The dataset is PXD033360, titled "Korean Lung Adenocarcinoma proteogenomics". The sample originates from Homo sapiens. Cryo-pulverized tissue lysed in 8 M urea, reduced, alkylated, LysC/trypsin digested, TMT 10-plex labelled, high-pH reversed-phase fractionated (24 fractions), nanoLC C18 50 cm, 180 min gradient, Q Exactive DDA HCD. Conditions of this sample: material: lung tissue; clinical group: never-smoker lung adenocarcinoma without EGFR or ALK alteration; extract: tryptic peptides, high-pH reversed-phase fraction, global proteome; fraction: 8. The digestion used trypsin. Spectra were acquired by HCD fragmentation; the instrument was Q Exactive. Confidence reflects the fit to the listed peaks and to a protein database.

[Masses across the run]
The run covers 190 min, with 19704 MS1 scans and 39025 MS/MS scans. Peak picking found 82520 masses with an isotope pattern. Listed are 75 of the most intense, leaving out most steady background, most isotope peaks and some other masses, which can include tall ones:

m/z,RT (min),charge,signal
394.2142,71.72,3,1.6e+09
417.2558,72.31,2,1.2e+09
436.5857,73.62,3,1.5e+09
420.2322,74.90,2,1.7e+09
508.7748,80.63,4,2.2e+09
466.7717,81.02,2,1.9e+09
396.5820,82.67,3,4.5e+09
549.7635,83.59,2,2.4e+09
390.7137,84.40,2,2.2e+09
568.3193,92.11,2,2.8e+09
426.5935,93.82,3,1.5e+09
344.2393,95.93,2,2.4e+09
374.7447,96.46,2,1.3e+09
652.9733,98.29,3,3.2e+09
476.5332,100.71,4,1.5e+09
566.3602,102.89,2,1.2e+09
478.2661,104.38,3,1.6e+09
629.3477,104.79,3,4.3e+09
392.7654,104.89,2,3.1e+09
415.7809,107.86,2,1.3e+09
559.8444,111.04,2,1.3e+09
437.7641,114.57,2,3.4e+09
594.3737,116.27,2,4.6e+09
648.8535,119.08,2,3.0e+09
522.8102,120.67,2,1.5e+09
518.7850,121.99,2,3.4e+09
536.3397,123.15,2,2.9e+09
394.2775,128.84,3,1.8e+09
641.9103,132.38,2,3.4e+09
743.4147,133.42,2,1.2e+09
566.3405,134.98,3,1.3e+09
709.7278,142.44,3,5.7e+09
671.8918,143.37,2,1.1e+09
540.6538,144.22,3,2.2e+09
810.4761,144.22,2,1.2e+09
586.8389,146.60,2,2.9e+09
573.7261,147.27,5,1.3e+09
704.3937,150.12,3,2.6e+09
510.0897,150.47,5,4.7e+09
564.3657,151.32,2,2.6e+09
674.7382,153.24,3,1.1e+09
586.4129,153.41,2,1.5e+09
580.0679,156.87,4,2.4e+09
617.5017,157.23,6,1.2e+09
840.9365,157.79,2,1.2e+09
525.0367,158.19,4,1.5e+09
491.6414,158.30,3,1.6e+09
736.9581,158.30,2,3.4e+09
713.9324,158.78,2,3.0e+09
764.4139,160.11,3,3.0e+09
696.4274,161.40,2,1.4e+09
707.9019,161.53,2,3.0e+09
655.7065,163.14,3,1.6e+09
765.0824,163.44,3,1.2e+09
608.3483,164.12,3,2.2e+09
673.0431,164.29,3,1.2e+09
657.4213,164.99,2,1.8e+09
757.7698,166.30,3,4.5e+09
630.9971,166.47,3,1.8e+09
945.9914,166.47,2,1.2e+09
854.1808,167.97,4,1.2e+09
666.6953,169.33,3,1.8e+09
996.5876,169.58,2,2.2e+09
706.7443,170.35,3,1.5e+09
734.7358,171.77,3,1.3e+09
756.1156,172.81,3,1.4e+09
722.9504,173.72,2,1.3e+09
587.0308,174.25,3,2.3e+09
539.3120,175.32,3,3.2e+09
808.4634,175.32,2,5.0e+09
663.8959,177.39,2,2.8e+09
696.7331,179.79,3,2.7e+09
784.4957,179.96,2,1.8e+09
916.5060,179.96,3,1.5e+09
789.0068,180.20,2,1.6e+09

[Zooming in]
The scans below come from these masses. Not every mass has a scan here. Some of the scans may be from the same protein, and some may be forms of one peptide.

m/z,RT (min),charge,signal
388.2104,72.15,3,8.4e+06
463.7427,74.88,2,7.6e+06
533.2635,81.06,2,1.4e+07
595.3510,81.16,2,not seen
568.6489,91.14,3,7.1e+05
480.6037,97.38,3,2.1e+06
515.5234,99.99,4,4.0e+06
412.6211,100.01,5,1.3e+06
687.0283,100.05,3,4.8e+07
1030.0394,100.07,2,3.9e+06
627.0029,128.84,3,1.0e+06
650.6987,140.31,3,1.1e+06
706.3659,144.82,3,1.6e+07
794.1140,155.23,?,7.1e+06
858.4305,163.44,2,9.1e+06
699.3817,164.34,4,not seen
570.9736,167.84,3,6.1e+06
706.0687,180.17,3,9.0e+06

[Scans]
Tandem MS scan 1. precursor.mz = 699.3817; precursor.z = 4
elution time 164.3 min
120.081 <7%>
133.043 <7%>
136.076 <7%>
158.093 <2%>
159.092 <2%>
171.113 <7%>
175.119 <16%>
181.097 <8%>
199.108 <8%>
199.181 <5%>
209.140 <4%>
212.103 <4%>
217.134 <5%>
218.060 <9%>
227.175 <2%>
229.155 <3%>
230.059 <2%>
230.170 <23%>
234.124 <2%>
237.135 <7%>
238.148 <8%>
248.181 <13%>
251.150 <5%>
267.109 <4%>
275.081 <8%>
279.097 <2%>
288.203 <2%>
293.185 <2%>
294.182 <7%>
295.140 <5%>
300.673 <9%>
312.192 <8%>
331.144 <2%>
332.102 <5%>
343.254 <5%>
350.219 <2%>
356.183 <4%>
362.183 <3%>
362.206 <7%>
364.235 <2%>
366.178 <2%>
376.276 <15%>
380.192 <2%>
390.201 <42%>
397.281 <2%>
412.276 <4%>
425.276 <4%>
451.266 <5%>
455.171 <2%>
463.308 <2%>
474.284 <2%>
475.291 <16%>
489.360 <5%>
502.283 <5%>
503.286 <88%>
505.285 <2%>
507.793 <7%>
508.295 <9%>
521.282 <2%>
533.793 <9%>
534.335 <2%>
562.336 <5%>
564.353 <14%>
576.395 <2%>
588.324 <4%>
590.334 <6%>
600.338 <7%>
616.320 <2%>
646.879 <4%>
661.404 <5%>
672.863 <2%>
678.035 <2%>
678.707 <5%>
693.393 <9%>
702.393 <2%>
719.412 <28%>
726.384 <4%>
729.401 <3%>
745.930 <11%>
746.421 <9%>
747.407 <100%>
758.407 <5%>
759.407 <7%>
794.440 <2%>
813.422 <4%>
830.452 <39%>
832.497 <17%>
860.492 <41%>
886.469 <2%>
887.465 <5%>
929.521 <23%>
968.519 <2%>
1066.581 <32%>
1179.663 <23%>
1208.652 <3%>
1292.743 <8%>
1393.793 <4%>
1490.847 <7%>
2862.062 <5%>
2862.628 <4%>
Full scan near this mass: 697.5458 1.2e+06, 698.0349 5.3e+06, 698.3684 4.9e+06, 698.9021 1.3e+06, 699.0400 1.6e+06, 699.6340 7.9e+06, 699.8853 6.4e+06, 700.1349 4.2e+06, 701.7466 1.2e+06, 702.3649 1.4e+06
Interpreted peaks:
175.119 y1
288.203 y2
451.266 y3
564.353 y4
693.393 y5
830.452 y6
929.521 y7
1066.581 y8
533.793 y8++
1179.663 y9
590.334 y9++
1292.743 y10
646.879 y10++
1393.793 y11
1490.847 y12
745.930 y12++
390.201 b1
503.286 b2
600.338 b3
747.407 b4
860.492 b5
158.093 y1-NH3
813.422 y6-NH3
794.440 y13-NH3++
729.401 b4-H2O
362.206 a1
475.291 a2
719.412 a4
832.497 a5
171.113 int(IG)
181.097 int(PT-H2O)
199.108 int(PT)
199.181 int(II-CO)
209.140 int(HV-CO)
212.103 int(NP)
218.060 int(GC(+57.02))
227.175 int(II)
237.135 int(HV)
251.150 int(LH)
267.109 int(HE)
275.081 int(C(+57.02)N)
294.182 int(PTI-H2O)
312.192 int(PTI)
331.144 int(IGC(+57.02))
332.102 int(GC(+57.02)N)
350.219 int(LHV)
362.183 int(HEL-H2O)
364.235 int(ILH)
366.178 int(VHE)
380.192 int(HEL)
425.276 int(PTIL)
562.336 int(PTILH)
661.404 int(PTILHV)
120.081 imm(F)
133.043 imm(C(cam))
136.076 imm(Y)
230.170 whole tag
Suggested sequence: (+229.16)-C(+57.02)LPFIIGC(+57.02)NPTILHVHELYIR (0.99)

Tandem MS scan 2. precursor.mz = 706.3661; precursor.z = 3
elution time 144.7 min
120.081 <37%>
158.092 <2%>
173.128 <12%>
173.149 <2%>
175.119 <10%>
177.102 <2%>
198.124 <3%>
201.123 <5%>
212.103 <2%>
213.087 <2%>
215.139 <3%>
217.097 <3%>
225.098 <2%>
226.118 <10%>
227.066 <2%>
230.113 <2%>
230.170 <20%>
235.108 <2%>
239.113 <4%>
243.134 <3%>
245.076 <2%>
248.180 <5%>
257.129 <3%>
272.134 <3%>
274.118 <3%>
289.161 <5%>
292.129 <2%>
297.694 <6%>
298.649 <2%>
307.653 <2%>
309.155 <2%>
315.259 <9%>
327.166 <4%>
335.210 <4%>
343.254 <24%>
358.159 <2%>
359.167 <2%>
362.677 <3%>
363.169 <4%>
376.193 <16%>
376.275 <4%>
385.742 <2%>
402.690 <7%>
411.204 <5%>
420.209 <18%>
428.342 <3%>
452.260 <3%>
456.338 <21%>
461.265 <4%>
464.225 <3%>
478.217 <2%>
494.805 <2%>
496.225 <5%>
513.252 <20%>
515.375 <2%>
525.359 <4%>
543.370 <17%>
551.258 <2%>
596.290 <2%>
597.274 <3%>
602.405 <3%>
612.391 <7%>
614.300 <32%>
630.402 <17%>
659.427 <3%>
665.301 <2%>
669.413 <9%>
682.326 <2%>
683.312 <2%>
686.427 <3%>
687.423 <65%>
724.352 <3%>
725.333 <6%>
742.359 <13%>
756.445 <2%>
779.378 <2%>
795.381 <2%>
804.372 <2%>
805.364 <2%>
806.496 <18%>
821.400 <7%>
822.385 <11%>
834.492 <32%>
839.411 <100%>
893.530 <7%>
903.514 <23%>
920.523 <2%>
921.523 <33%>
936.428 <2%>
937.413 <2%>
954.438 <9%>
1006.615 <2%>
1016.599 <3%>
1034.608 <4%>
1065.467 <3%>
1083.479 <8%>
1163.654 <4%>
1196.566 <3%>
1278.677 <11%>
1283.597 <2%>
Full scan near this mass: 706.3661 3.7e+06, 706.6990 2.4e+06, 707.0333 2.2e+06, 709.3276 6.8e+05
Interpreted peaks:
175.119 y1
289.161 y2
376.193 y3
513.252 y4
257.129 y4++
614.300 y5
307.653 y5++
742.359 y6
839.411 y7
420.209 y7++
954.438 y8
1083.479 y9
1196.566 y10
1283.597 y11
343.254 b1
456.338 b2
543.370 b3
630.402 b4
687.423 b5
834.492 b6
921.523 b7
1034.608 b8
1163.654 b9
1278.677 b10
158.092 y1-NH3
272.134 y2-NH3
359.167 y3-NH3
496.225 y4-NH3
596.290 y5-H2O
597.274 y5-NH3
298.649 y5-H2O++
724.352 y6-H2O
725.333 y6-NH3
362.677 y6-H2O++
363.169 y6-NH3++
821.400 y7-H2O
822.385 y7-NH3
411.204 y7-H2O++
936.428 y8-H2O
937.413 y8-NH3
1065.467 y9-H2O
525.359 b3-H2O
612.391 b4-H2O
669.413 b5-H2O
903.514 b7-H2O
1016.599 b8-H2O
315.259 a1
428.342 a2
515.375 a3
602.405 a4
659.427 a5
806.496 a6
893.530 a7
1006.615 a8
173.128 int(LS-CO)
198.124 int(PQ-CO)
201.123 int(LS)
212.103 int(QT-H2O)
213.087 int(DP)
215.139 int(LE-CO)
217.097 int(FS-H2O)
225.098 int(HS)
226.118 int(PQ)
227.066 int(ED-H2O)
230.113 int(QT)
235.108 int(FS)
239.113 int(TH)
243.134 int(LE)
245.076 int(ED)
274.118 int(SGF-H2O)
292.129 int(SGF)
309.155 int(PQT-H2O)
327.166 int(PQT)
358.159 int(LED)
464.225 int(PQTH)
551.258 int(PQTHS)
665.301 int(PQTHSN)
120.081 imm(F)
230.170 whole tag
Suggested sequence: (+229.16)-LLSSGFSLEDPQTHSNR (0.99)

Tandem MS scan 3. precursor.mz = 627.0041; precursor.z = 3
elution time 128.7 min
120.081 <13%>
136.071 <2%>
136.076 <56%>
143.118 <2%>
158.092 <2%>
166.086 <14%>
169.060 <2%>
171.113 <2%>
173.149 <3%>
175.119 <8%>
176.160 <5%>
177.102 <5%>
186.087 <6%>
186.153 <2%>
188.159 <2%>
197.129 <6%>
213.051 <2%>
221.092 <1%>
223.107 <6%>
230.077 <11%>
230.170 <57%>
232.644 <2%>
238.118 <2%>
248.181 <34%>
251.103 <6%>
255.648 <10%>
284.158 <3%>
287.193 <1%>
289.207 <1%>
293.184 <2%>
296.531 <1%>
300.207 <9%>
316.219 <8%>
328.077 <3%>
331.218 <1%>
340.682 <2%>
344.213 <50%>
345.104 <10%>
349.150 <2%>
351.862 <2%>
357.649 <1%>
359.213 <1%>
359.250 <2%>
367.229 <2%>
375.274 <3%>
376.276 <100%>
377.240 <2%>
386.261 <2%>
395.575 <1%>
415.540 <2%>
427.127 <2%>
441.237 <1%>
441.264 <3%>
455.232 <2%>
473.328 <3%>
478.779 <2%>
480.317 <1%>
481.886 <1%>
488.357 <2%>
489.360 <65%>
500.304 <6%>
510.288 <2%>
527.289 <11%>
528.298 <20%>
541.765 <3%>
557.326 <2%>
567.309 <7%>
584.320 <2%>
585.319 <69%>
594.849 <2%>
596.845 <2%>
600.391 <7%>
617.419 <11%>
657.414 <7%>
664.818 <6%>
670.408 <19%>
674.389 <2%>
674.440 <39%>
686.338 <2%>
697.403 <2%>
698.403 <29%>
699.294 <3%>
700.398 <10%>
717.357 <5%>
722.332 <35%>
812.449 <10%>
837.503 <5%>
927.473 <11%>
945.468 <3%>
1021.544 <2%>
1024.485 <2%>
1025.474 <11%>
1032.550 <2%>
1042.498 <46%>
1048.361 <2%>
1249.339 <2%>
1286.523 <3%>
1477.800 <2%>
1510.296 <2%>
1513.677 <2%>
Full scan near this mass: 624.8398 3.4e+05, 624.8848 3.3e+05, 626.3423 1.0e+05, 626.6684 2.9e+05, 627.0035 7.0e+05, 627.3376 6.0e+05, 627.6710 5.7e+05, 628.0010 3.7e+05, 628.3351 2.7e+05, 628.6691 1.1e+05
Interpreted peaks:
376.276 y1
489.360 y2
617.419 y3
674.440 y4
837.503 y5
344.213 b1
441.264 b2
528.298 b3
585.319 b4
698.403 b5
812.449 b6
927.473 b7
1042.498 b8
359.250 y1-NH3
600.391 y3-NH3
657.414 y4-NH3
510.288 b3-H2O
567.309 b4-H2O
1024.485 b8-H2O
1025.474 b8-NH3
316.219 a1
500.304 a3
557.326 a4
670.408 a5
143.118 int(GI-CO)
158.092 int(GQ-CO)
171.113 int(GI)
186.087 int(GQ)
221.092 int(YG)
230.077 int(ND)
345.104 int(NDD)
349.150 int(YGQ)
136.076 imm(Y)
230.170 whole tag
Suggested sequence: (+229.16)-NPSGINDDYGQLK(+229.16) (0.99)

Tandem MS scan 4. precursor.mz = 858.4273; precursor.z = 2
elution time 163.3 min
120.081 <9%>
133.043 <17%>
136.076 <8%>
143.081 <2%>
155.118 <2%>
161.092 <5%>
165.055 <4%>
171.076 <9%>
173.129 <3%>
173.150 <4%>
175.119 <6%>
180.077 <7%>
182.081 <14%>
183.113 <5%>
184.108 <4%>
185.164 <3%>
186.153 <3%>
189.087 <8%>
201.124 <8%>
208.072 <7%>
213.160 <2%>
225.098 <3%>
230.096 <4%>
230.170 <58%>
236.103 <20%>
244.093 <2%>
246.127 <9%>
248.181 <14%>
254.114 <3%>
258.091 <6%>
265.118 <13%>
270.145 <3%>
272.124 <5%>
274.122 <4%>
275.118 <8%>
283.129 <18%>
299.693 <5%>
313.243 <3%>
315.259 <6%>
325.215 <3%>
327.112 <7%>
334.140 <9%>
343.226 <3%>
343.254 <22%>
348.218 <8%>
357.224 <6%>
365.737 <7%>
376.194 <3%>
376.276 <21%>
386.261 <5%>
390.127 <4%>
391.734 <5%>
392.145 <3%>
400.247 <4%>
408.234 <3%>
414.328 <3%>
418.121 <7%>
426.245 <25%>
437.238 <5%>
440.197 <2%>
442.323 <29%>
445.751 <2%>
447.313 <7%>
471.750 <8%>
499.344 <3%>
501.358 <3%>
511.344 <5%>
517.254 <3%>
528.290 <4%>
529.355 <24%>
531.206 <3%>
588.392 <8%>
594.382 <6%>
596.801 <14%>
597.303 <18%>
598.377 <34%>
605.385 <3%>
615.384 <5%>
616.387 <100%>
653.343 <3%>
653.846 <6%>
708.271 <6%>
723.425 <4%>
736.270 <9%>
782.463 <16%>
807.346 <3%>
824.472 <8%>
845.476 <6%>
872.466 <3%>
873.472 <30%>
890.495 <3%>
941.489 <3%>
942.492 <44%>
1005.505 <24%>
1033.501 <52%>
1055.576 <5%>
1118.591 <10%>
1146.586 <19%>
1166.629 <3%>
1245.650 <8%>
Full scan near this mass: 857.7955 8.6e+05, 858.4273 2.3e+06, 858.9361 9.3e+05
Interpreted peaks:
182.081 y1
283.129 y2
343.254 b1
442.323 b2
529.355 b3
616.387 b4
873.472 b6
1033.501 b7
1146.586 b8
1245.650 b9
265.118 y2-H2O
511.344 b3-H2O
598.377 b4-H2O
315.259 a1
414.328 a2
501.358 a3
588.392 a4
845.476 a6
1005.505 a7
1118.591 a8
254.114 int(SSP-H2O)
272.124 int(SSP)
418.121 int(PC(+57.02)C(+57.02))
531.206 int(PC(+57.02)C(+57.02)I)
133.043 imm(C(cam))
136.076 imm(Y)
230.170 whole tag
Suggested sequence: (+229.16)-LVSSPC(+57.02)C(+57.02)IVTSTY (0.99)

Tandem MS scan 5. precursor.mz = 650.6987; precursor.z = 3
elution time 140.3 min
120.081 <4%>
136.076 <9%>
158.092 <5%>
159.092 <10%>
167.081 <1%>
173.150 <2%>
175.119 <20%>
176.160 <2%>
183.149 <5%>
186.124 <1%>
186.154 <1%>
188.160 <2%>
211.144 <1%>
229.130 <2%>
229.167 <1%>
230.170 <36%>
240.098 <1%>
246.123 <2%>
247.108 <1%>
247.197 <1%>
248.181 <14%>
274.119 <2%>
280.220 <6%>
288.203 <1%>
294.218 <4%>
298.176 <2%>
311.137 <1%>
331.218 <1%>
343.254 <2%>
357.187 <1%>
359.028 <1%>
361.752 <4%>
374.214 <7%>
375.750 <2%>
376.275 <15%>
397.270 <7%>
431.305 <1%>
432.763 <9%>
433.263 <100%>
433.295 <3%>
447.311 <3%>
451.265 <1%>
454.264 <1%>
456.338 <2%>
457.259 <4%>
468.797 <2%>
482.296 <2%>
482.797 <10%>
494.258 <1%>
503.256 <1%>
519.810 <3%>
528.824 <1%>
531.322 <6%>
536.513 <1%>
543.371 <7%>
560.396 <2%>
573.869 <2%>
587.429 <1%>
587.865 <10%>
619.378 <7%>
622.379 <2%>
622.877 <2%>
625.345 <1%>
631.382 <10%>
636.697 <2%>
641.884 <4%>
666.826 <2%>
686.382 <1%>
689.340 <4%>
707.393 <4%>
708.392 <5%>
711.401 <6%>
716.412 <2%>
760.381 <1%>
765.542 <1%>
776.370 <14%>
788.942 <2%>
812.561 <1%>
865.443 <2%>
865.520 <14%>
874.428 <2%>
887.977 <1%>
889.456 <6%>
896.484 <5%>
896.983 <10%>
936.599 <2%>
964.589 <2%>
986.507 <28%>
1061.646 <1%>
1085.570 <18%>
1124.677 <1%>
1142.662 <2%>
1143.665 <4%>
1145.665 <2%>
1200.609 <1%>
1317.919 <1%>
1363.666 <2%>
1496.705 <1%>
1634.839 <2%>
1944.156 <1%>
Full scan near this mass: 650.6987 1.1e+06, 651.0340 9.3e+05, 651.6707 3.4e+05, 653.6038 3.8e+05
Interpreted peaks:
175.119 y1
374.214 y3
503.256 y4
689.340 y5
776.370 y6
889.456 y7
986.507 y8
1085.570 y9
1200.609 y10
1363.666 y11
587.429 b1
294.218 b1++
375.750 b2++
865.520 b3
433.263 b3++
964.589 b4
482.797 b4++
1061.646 b5
531.322 b5++
587.865 b6++
631.382 b7++
788.942 b9++
158.092 y1-NH3
229.130 y2-NH3
357.187 y3-NH3
622.379 b7-H2O++
936.599 a4
183.149 int(PL-CO)
211.144 int(PL)
246.123 int(SW-CO)
274.119 int(SW)
298.176 int(PLS)
136.076 imm(Y)
159.092 imm(W)
230.170 whole tag
622.877 b7-H2O++ isotope
Suggested sequence: (+229.16)-K(+229.16)YDVPLSWEQAR (0.99)

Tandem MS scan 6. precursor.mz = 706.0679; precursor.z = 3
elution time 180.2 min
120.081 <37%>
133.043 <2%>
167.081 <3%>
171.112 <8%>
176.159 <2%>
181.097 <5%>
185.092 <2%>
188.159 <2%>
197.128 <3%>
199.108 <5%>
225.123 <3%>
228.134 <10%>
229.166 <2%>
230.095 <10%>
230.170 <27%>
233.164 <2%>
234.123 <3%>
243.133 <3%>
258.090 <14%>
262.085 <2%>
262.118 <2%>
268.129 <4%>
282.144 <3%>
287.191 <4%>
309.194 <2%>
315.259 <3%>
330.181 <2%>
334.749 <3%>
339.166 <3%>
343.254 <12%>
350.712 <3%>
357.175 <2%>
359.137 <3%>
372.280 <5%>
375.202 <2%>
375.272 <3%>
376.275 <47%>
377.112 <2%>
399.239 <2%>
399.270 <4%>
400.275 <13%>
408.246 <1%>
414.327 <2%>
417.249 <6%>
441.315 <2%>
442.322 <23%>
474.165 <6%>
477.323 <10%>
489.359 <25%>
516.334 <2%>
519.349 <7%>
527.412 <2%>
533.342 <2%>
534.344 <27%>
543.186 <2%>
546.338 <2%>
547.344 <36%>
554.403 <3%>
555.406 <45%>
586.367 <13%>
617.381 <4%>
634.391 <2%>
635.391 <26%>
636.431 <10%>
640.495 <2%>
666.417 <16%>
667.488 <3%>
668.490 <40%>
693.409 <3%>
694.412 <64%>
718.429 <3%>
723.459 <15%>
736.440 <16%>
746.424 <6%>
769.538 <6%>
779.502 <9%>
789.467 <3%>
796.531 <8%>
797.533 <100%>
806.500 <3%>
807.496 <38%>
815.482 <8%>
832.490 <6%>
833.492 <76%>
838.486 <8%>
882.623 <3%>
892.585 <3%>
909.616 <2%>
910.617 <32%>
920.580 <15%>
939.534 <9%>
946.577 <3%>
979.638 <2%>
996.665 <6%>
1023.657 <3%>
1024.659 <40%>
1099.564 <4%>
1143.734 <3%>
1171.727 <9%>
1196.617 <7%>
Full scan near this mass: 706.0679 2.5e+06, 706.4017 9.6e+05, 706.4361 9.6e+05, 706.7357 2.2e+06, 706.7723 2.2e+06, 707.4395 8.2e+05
Interpreted peaks:
376.275 y1
489.359 y2
636.431 y3
723.459 y4
838.486 y5
939.534 y6
1099.564 y7
1196.617 y8
287.191 b1
400.275 b2
547.344 b3
694.412 b4
807.496 b5
920.580 b6
372.280 a2
519.349 a3
666.417 a4
779.502 a5
892.585 a6
359.137 int(PC(+57.02)T)
377.112 int(C(+57.02)TD)
474.165 int(PC(+57.02)TD)
120.081 imm(F)
133.043 imm(C(cam))
230.170 whole tag
Suggested sequence: (+229.16)-GLFFILPC(+57.02)TDSFIK(+229.16) (0.99)

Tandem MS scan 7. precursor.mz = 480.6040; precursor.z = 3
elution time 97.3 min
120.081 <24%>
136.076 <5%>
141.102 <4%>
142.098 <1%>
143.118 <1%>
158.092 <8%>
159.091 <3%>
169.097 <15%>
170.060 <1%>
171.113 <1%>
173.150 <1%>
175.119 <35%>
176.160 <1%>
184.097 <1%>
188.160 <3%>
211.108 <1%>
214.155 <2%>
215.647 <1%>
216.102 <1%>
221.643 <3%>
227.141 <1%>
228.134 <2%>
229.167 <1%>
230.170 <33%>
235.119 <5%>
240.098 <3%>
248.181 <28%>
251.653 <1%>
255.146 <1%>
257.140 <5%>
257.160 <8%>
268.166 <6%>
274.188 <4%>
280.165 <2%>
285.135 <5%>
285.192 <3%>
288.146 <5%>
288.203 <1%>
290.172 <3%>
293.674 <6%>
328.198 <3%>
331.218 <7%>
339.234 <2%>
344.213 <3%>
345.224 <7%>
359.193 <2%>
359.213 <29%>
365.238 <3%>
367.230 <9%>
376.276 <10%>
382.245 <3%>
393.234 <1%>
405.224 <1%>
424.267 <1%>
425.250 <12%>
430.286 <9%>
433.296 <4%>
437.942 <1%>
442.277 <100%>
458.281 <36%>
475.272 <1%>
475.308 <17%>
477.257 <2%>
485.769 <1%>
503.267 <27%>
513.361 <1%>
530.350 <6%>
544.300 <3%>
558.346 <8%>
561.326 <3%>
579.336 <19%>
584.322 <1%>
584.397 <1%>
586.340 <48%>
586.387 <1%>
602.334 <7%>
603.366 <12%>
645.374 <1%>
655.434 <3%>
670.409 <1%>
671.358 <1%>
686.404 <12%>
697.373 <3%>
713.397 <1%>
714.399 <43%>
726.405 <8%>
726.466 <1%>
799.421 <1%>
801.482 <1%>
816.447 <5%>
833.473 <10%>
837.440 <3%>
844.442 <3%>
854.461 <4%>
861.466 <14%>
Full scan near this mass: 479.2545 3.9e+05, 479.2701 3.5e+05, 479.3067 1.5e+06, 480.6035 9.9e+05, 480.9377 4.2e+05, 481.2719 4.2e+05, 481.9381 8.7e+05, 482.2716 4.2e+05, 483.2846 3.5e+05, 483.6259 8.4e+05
Interpreted peaks:
175.119 y1
274.188 y2
345.224 y3
442.277 y4
221.643 y4++
579.336 y5
290.172 y5++
726.405 y6
854.461 y7
359.213 b1
458.281 b2
586.340 b3
714.399 b4
861.466 b5
158.092 y1-NH3
257.160 y2-NH3
328.198 y3-NH3
424.267 y4-H2O
425.250 y4-NH3
837.440 y7-NH3
697.373 b4-NH3
844.442 b5-NH3
331.218 a1
430.286 a2
558.346 a3
686.404 a4
833.473 a5
141.102 int(PA-CO)
143.118 int(AV-CO)
169.097 int(PA)
171.113 int(AV)
228.134 int(VQ)
235.119 int(HP)
257.140 int(FH-CO)
268.166 int(PAV)
285.135 int(FH)
405.224 int(HPAV)
120.081 imm(F)
230.170 whole tag
Suggested sequence: (+229.16)-EVQQFHPAVR (0.99)

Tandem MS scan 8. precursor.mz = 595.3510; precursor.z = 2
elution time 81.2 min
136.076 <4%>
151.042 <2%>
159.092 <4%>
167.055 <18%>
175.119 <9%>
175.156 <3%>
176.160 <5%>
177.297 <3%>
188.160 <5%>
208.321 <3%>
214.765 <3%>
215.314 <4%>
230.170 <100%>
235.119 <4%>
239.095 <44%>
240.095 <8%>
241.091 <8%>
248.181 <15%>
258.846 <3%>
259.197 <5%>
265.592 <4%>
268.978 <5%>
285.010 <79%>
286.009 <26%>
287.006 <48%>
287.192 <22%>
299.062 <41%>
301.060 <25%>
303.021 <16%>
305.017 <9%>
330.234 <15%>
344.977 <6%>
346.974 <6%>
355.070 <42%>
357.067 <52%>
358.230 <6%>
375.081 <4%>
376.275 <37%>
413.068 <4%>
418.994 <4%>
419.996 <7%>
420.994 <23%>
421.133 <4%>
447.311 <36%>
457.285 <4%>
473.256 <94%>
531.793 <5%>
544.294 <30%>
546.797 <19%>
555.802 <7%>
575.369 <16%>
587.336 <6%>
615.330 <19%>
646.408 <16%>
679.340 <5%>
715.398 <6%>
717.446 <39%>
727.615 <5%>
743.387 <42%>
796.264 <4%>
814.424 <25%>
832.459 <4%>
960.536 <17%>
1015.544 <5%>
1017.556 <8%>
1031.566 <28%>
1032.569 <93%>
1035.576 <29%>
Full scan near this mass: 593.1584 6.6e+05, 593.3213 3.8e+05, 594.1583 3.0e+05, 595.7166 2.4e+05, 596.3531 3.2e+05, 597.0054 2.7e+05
Interpreted peaks:
376.275 y1
447.311 y2
575.369 y3
646.408 y4
717.446 y5
287.192 b1
358.230 b2
473.256 b3
544.294 b4
615.330 b5
743.387 b6
814.424 b7
259.197 a1
330.234 a2
587.336 a5
715.398 a6
230.170 whole tag
Suggested sequence: (+229.16)-GADAAQAK(+229.16) (0.99)

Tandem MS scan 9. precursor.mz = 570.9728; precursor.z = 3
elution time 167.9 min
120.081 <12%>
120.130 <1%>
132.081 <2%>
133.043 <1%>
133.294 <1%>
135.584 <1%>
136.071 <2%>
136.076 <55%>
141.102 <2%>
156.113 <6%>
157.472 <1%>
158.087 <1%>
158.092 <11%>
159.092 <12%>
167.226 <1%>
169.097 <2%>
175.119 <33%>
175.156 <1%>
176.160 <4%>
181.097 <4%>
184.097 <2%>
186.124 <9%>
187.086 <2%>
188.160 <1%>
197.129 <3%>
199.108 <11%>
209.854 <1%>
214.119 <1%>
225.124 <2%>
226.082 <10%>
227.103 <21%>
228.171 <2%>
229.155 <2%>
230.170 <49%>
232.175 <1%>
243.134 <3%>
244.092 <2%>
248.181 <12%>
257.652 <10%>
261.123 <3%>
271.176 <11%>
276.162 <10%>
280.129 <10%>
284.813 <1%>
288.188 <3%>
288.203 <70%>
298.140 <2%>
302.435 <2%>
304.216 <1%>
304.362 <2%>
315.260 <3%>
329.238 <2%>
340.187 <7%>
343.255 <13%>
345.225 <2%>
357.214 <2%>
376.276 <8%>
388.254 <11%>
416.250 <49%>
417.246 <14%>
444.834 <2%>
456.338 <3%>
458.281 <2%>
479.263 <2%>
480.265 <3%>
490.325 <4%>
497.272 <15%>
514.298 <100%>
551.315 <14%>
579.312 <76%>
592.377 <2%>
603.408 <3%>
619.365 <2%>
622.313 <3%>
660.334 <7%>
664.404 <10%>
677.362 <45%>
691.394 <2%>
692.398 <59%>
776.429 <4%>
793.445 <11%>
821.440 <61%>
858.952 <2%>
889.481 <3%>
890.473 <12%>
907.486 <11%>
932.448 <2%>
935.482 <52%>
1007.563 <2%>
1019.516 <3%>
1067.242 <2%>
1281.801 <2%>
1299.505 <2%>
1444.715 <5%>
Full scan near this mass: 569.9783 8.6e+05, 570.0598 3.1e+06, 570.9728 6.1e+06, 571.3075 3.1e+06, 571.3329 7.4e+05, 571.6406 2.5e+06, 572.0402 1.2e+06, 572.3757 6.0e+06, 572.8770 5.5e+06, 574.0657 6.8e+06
Interpreted peaks:
175.119 y1
288.203 y2
417.246 y3
514.298 y4
257.652 y4++
677.362 y5
776.429 y6
890.473 y7
1019.516 y8
416.250 b1
579.312 b2
692.398 b3
821.440 b4
935.482 b5
158.092 y1-NH3
271.176 y2-NH3
497.272 y4-NH3
660.334 y5-NH3
388.254 a1
551.315 a2
664.404 a3
793.445 a4
907.486 a5
186.124 int(NV-CO)
199.108 int(PE-CO)
214.119 int(NV)
225.124 int(LE-H2O)
226.082 int(EN-H2O)
227.103 int(PE)
243.134 int(LE)
244.092 int(EN)
261.123 int(YP)
340.187 int(PEL)
136.076 imm(Y)
159.092 imm(W)
230.170 whole tag
Suggested sequence: (+229.16)-WYLENVYPELR (0.99)

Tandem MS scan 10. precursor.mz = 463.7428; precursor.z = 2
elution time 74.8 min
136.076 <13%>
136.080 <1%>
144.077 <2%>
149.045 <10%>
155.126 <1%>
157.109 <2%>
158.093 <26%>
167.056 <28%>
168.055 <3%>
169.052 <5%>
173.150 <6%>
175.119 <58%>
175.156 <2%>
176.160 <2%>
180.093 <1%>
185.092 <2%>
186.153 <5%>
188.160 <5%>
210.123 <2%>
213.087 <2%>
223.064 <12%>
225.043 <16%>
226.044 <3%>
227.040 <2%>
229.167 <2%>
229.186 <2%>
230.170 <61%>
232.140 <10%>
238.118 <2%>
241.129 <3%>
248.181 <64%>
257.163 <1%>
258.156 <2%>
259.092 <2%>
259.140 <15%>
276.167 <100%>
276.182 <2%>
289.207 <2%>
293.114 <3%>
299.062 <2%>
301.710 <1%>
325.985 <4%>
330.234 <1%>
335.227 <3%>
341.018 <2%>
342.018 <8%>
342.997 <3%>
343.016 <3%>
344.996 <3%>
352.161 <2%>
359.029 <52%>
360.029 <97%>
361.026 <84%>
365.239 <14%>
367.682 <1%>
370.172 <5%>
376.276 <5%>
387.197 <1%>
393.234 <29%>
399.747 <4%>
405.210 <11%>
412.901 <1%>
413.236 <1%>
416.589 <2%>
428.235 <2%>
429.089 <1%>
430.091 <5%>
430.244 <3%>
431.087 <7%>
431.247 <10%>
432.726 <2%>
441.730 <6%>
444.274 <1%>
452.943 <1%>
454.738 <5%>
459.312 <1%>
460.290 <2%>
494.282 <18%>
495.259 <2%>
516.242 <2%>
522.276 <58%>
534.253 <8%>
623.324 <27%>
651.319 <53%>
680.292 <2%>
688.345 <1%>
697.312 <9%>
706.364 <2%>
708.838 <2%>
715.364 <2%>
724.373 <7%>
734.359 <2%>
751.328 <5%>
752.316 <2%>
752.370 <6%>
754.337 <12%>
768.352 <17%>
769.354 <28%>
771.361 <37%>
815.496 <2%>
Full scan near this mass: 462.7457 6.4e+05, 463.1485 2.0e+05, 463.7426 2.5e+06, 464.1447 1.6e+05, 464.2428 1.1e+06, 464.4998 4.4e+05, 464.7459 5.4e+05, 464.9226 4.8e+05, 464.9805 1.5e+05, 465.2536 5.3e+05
Interpreted peaks:
175.119 y1
276.167 y2
259.092 b2
651.319 b5
752.370 b6
157.109 y1-H2O
158.093 y1-NH3
258.156 y2-H2O
259.140 y2-NH3
734.359 b6-H2O
367.682 b6-H2O++
623.324 a5
724.373 a6
454.738 precursor-H2O++
393.234 int(HVR)
494.282 int(HVRT)
522.276 int(EHVR)
Suggested sequence: (+42.01)-SEHVRTR (0.75)

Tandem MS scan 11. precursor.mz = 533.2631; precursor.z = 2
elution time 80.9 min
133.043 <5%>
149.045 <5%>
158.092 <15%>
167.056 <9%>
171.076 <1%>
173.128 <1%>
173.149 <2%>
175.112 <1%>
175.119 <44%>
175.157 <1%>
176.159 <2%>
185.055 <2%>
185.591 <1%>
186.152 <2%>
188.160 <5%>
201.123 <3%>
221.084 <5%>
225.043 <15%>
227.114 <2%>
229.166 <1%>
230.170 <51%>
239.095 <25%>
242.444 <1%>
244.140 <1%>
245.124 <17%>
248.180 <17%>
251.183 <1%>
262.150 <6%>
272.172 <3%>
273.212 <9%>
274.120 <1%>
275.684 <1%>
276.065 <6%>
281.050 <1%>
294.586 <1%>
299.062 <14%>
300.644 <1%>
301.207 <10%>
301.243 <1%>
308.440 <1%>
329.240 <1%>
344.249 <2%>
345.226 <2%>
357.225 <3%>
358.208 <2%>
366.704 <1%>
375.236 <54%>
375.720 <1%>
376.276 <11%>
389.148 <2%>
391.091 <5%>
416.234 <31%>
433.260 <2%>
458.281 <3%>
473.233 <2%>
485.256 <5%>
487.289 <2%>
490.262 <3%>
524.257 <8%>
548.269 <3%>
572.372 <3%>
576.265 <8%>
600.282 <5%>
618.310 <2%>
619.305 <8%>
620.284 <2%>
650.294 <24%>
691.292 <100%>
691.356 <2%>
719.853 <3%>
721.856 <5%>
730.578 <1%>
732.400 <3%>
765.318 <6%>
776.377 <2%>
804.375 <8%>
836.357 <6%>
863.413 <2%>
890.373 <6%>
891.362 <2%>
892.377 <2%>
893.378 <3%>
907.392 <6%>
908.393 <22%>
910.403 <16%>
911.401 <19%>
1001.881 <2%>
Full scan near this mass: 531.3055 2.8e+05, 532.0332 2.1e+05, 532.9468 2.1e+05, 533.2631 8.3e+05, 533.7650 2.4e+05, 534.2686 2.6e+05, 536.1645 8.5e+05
Interpreted peaks:
175.119 y1
262.150 y2
375.236 y3
490.262 y4
650.294 y5
765.318 y6
301.207 b1
416.234 b2
576.265 b3
691.292 b4
804.375 b5
158.092 y1-NH3
244.140 y2-H2O
245.124 y2-NH3
357.225 y3-H2O
358.208 y3-NH3
473.233 y4-NH3
273.212 a1
548.269 a3
776.377 a5
524.257 precursor-H2O++
173.128 int(IS-CO)
201.123 int(IS)
276.065 int(DC(+57.02))
389.148 int(C(+57.02)DI)
391.091 int(DC(+57.02)D)
133.043 imm(C(cam))
230.170 whole tag
Suggested sequence: (+229.16)-ADC(+57.02)DISR (0.99)

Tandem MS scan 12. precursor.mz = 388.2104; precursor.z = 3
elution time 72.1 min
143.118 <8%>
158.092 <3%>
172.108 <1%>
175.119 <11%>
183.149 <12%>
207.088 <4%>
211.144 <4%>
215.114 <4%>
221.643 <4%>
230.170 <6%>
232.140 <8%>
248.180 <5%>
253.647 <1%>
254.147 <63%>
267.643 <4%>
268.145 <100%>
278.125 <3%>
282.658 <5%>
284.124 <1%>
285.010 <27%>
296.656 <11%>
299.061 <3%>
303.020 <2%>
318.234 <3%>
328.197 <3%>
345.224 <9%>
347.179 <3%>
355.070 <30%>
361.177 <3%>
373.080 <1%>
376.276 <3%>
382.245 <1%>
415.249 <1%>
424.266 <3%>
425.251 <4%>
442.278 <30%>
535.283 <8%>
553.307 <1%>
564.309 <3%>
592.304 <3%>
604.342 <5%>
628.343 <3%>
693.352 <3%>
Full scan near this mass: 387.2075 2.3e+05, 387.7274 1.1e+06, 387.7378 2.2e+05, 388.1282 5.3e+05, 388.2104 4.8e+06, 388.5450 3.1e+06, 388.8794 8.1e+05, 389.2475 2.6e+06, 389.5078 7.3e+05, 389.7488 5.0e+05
Interpreted peaks:
175.119 y1
232.140 y2
345.224 y3
442.278 y4
221.643 y4++
628.343 y6
535.283 b3
268.145 b3++
592.304 b4
296.656 b4++
361.177 b5++
158.092 y1-NH3
215.114 y2-NH3
328.197 y3-NH3
424.266 y4-H2O
425.251 y4-NH3
553.307 y5-H2O
564.309 a4
183.149 int(PI-CO)
211.144 int(PI)
284.124 int(GEP)
230.170 whole tag
Suggested sequence: (+229.16)-AD(-18.01)HGEPIGR (0.85)

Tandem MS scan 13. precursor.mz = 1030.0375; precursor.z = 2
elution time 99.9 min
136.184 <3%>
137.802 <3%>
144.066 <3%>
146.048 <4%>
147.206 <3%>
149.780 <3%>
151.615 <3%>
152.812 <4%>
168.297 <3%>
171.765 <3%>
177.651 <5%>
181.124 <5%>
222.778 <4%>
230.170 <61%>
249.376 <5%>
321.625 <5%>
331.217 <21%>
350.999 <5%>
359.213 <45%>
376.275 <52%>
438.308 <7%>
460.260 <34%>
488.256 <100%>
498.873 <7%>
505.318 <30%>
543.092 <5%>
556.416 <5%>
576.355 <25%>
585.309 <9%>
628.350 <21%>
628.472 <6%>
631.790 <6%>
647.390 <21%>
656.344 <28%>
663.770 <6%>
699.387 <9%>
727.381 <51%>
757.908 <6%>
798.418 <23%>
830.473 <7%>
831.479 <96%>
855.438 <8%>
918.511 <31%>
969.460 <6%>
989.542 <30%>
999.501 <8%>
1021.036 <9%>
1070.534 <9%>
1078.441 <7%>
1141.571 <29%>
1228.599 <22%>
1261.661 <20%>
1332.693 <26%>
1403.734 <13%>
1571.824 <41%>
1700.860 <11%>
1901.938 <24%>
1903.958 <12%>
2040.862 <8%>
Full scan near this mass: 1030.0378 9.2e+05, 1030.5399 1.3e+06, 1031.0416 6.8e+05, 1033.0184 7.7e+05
Interpreted peaks:
376.275 y1
505.318 y2
576.355 y3
647.390 y4
831.479 y6
918.511 y7
989.542 y8
1261.661 y12
1332.693 y13
1403.734 y14
1571.824 y16
1700.860 y17
359.213 b1
488.256 b2
585.309 b3
656.344 b4
727.381 b5
798.418 b6
855.438 b7
999.501 b9
1070.534 b10
1141.571 b11
1228.599 b12
331.217 a1
460.260 a2
628.350 a4
699.387 a5
1021.036 precursor-H2O++
230.170 whole tag
Suggested sequence: (+229.16)-EEPAAAGSGAASPSAAEK(+229.16) (0.99)

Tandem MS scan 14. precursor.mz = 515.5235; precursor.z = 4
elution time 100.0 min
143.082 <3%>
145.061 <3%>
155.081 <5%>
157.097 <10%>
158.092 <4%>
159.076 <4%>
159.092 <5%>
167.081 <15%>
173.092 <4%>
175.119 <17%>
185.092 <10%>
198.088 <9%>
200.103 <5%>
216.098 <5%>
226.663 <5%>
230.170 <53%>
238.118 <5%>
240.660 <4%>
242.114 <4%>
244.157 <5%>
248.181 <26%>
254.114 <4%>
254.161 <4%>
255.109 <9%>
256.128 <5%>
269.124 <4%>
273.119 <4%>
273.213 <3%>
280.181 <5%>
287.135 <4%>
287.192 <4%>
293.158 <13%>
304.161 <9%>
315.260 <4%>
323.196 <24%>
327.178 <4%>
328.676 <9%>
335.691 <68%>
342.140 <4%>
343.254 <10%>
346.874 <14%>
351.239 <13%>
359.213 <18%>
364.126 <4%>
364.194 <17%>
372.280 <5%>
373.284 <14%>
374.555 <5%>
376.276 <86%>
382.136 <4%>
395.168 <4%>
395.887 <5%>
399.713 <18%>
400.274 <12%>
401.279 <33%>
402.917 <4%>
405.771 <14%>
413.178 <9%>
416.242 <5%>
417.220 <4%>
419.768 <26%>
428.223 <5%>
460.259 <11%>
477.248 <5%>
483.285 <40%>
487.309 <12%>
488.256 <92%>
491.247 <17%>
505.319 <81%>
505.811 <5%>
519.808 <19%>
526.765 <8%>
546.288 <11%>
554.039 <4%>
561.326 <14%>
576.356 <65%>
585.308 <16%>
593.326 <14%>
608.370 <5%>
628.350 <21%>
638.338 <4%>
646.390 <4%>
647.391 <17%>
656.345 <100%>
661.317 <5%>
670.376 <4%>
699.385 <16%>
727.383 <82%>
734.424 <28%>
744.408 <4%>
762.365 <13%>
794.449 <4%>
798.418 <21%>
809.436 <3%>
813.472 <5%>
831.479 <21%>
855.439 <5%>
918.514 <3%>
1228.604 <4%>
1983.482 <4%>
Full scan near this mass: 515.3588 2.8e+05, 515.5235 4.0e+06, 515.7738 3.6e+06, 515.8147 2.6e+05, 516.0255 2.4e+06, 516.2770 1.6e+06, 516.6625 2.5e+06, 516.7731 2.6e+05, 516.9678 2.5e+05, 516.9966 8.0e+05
The same neutral mass as scan 13, at another charge and at about the same time. Recurring here: that scan's b7, b12, y1, y2, y3, y4, y6 and y7.
Interpreted peaks:
376.276 y1
505.319 y2
576.356 y3
647.391 y4
734.424 y5
831.479 y6
416.242 y6++
918.514 y7
359.213 b1
488.256 b2
585.308 b3
656.345 b4
727.383 b5
798.418 b6
855.439 b7
1228.604 b12
487.309 y2-H2O
244.157 y2-H2O++
813.472 y6-H2O
638.338 b4-H2O
460.259 a2
628.350 a4
699.385 a5
143.082 int(AA)
145.061 int(GS)
157.097 int(SP-CO)
159.076 int(AS)
167.081 int(SP-H2O)
185.092 int(SP)
198.088 int(AGS-H2O)
200.103 int(AAG)
216.098 int(AGS)
238.118 int(ASP-H2O)
256.128 int(ASP)
273.119 int(AGSG)
287.135 int(AAGS)
230.170 whole tag
Suggested sequence: (+229.16)-EEPAAAGSGAASPSAAEK(+229.16) (0.99)

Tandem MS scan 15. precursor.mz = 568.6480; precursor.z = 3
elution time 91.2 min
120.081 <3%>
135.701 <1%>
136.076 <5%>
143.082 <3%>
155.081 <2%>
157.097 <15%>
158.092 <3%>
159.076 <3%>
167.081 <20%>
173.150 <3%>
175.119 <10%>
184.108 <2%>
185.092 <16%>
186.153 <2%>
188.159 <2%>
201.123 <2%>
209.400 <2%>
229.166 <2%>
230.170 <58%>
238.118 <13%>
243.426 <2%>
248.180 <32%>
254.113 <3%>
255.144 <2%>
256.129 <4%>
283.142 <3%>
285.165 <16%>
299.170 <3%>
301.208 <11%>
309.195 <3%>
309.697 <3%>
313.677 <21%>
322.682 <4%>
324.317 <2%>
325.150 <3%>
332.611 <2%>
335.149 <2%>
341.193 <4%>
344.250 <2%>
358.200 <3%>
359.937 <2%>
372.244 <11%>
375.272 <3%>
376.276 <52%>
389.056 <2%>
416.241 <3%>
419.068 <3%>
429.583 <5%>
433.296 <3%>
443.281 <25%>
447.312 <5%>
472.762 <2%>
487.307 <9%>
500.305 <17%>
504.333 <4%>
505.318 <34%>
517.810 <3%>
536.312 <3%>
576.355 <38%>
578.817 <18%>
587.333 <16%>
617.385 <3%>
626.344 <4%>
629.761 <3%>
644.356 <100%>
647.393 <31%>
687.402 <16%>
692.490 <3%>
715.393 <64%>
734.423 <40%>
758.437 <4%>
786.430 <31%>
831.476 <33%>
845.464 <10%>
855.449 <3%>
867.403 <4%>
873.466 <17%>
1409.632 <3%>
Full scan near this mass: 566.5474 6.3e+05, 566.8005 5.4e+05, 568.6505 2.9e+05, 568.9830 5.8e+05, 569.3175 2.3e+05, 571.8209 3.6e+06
Compared with scan 13, this peptide measures about 355.14 Da lighter. Recurring here: scan 13's y1, y2, y3, y4 and y6. Shifted by that mass: that scan's b4 to 301.208 (b1 here), b5 to 372.244 (b2 here), b6 to 443.281 (b3 here), b7 to 500.305 (b4 here), b9 to 644.356 (b6 here).
Interpreted peaks:
376.276 y1
505.318 y2
576.355 y3
647.393 y4
734.423 y5
831.476 y6
416.241 y6++
301.208 b1
372.244 b2
443.281 b3
500.305 b4
587.333 b5
644.356 b6
715.393 b7
786.430 b8
873.466 b9
487.307 y2-H2O
626.344 b6-H2O
855.449 b9-H2O
344.250 a2
687.402 a7
758.437 a8
845.464 a9
143.082 int(AA)
157.097 int(SP-CO)
159.076 int(AS)
167.081 int(SP-H2O)
185.092 int(SP)
238.118 int(ASP-H2O)
256.129 int(ASP)
230.170 whole tag
Suggested sequence: (+229.16)-AAAGSGAASPSAAEK(+229.16) (0.99)

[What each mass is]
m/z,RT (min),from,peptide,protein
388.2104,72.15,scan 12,(+229.16)-AD(-18.01)HGEPIGR,HSP90AB1 (or a close relative)
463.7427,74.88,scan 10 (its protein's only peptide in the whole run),(+42.01)-SEHVRTR (uncertain),"PAGE2B, if the peptide is right (rests on one peptide)"
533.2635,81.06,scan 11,(+229.16)-ADC(+57.02)DISR,MPRIP
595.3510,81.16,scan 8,(+229.16)-GADAAQAK(+229.16),GALNT2
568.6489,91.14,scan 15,(+229.16)-AAAGSGAASPSAAEK(+229.16),MARCKS
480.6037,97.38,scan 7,(+229.16)-EVQQFHPAVR,MCM3AP
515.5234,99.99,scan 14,(+229.16)-EEPAAAGSGAASPSAAEK(+229.16),MARCKS
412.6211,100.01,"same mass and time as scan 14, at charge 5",(+229.16)-EEPAAAGSGAASPSAAEK(+229.16),MARCKS
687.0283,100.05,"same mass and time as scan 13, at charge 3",(+229.16)-EEPAAAGSGAASPSAAEK(+229.16),MARCKS
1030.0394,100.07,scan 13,(+229.16)-EEPAAAGSGAASPSAAEK(+229.16),MARCKS
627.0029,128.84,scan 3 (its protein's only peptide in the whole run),(+229.16)-NPSGINDDYGQLK(+229.16),NBN (rests on one peptide)
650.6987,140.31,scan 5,(+229.16)-K(+229.16)YDVPLSWEQAR,MCM3AP
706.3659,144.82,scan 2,(+229.16)-LLSSGFSLEDPQTHSNR,HSP90AB1
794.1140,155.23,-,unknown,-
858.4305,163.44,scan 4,(+229.16)-LVSSPC(+57.02)C(+57.02)IVTSTY,HSP90AB1 (or a close relative)
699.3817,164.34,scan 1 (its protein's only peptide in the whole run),(+229.16)-C(+57.02)LPFIIGC(+57.02)NPTILHVHELYIR,BCKDK (rests on one peptide)
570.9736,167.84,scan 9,(+229.16)-WYLENVYPELR,GALNT2
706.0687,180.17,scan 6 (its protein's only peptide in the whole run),(+229.16)-GLFFILPC(+57.02)TDSFIK(+229.16),STOM (rests on one peptide)

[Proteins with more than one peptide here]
- Scans 2, 4 and 12: 3 peptides of Heat shock protein HSP 90-beta (HSP90AB1, P08238). These scans cover residues 169-177, 584-596 and 663-679 of its 724 residues. 2 of the peptides could also come from a close relative.
- Scans 5 and 7: 2 peptides of Germinal-center associated nuclear protein (MCM3AP, O60318). These scans cover residues 823-832 and 1785-1796 of its 1980 residues.
- Scans 8 and 9: 2 peptides of Polypeptide N-acetylgalactosaminyltransferase 2 (GALNT2, Q10471). These scans cover residues 211-218 and 428-438 of its 571 residues.
- Scans 13, 14 and 15: 2 peptides of Myristoylated alanine-rich C-kinase substrate (MARCKS, P29966). These scans cover residues 70-87 of its 332 residues.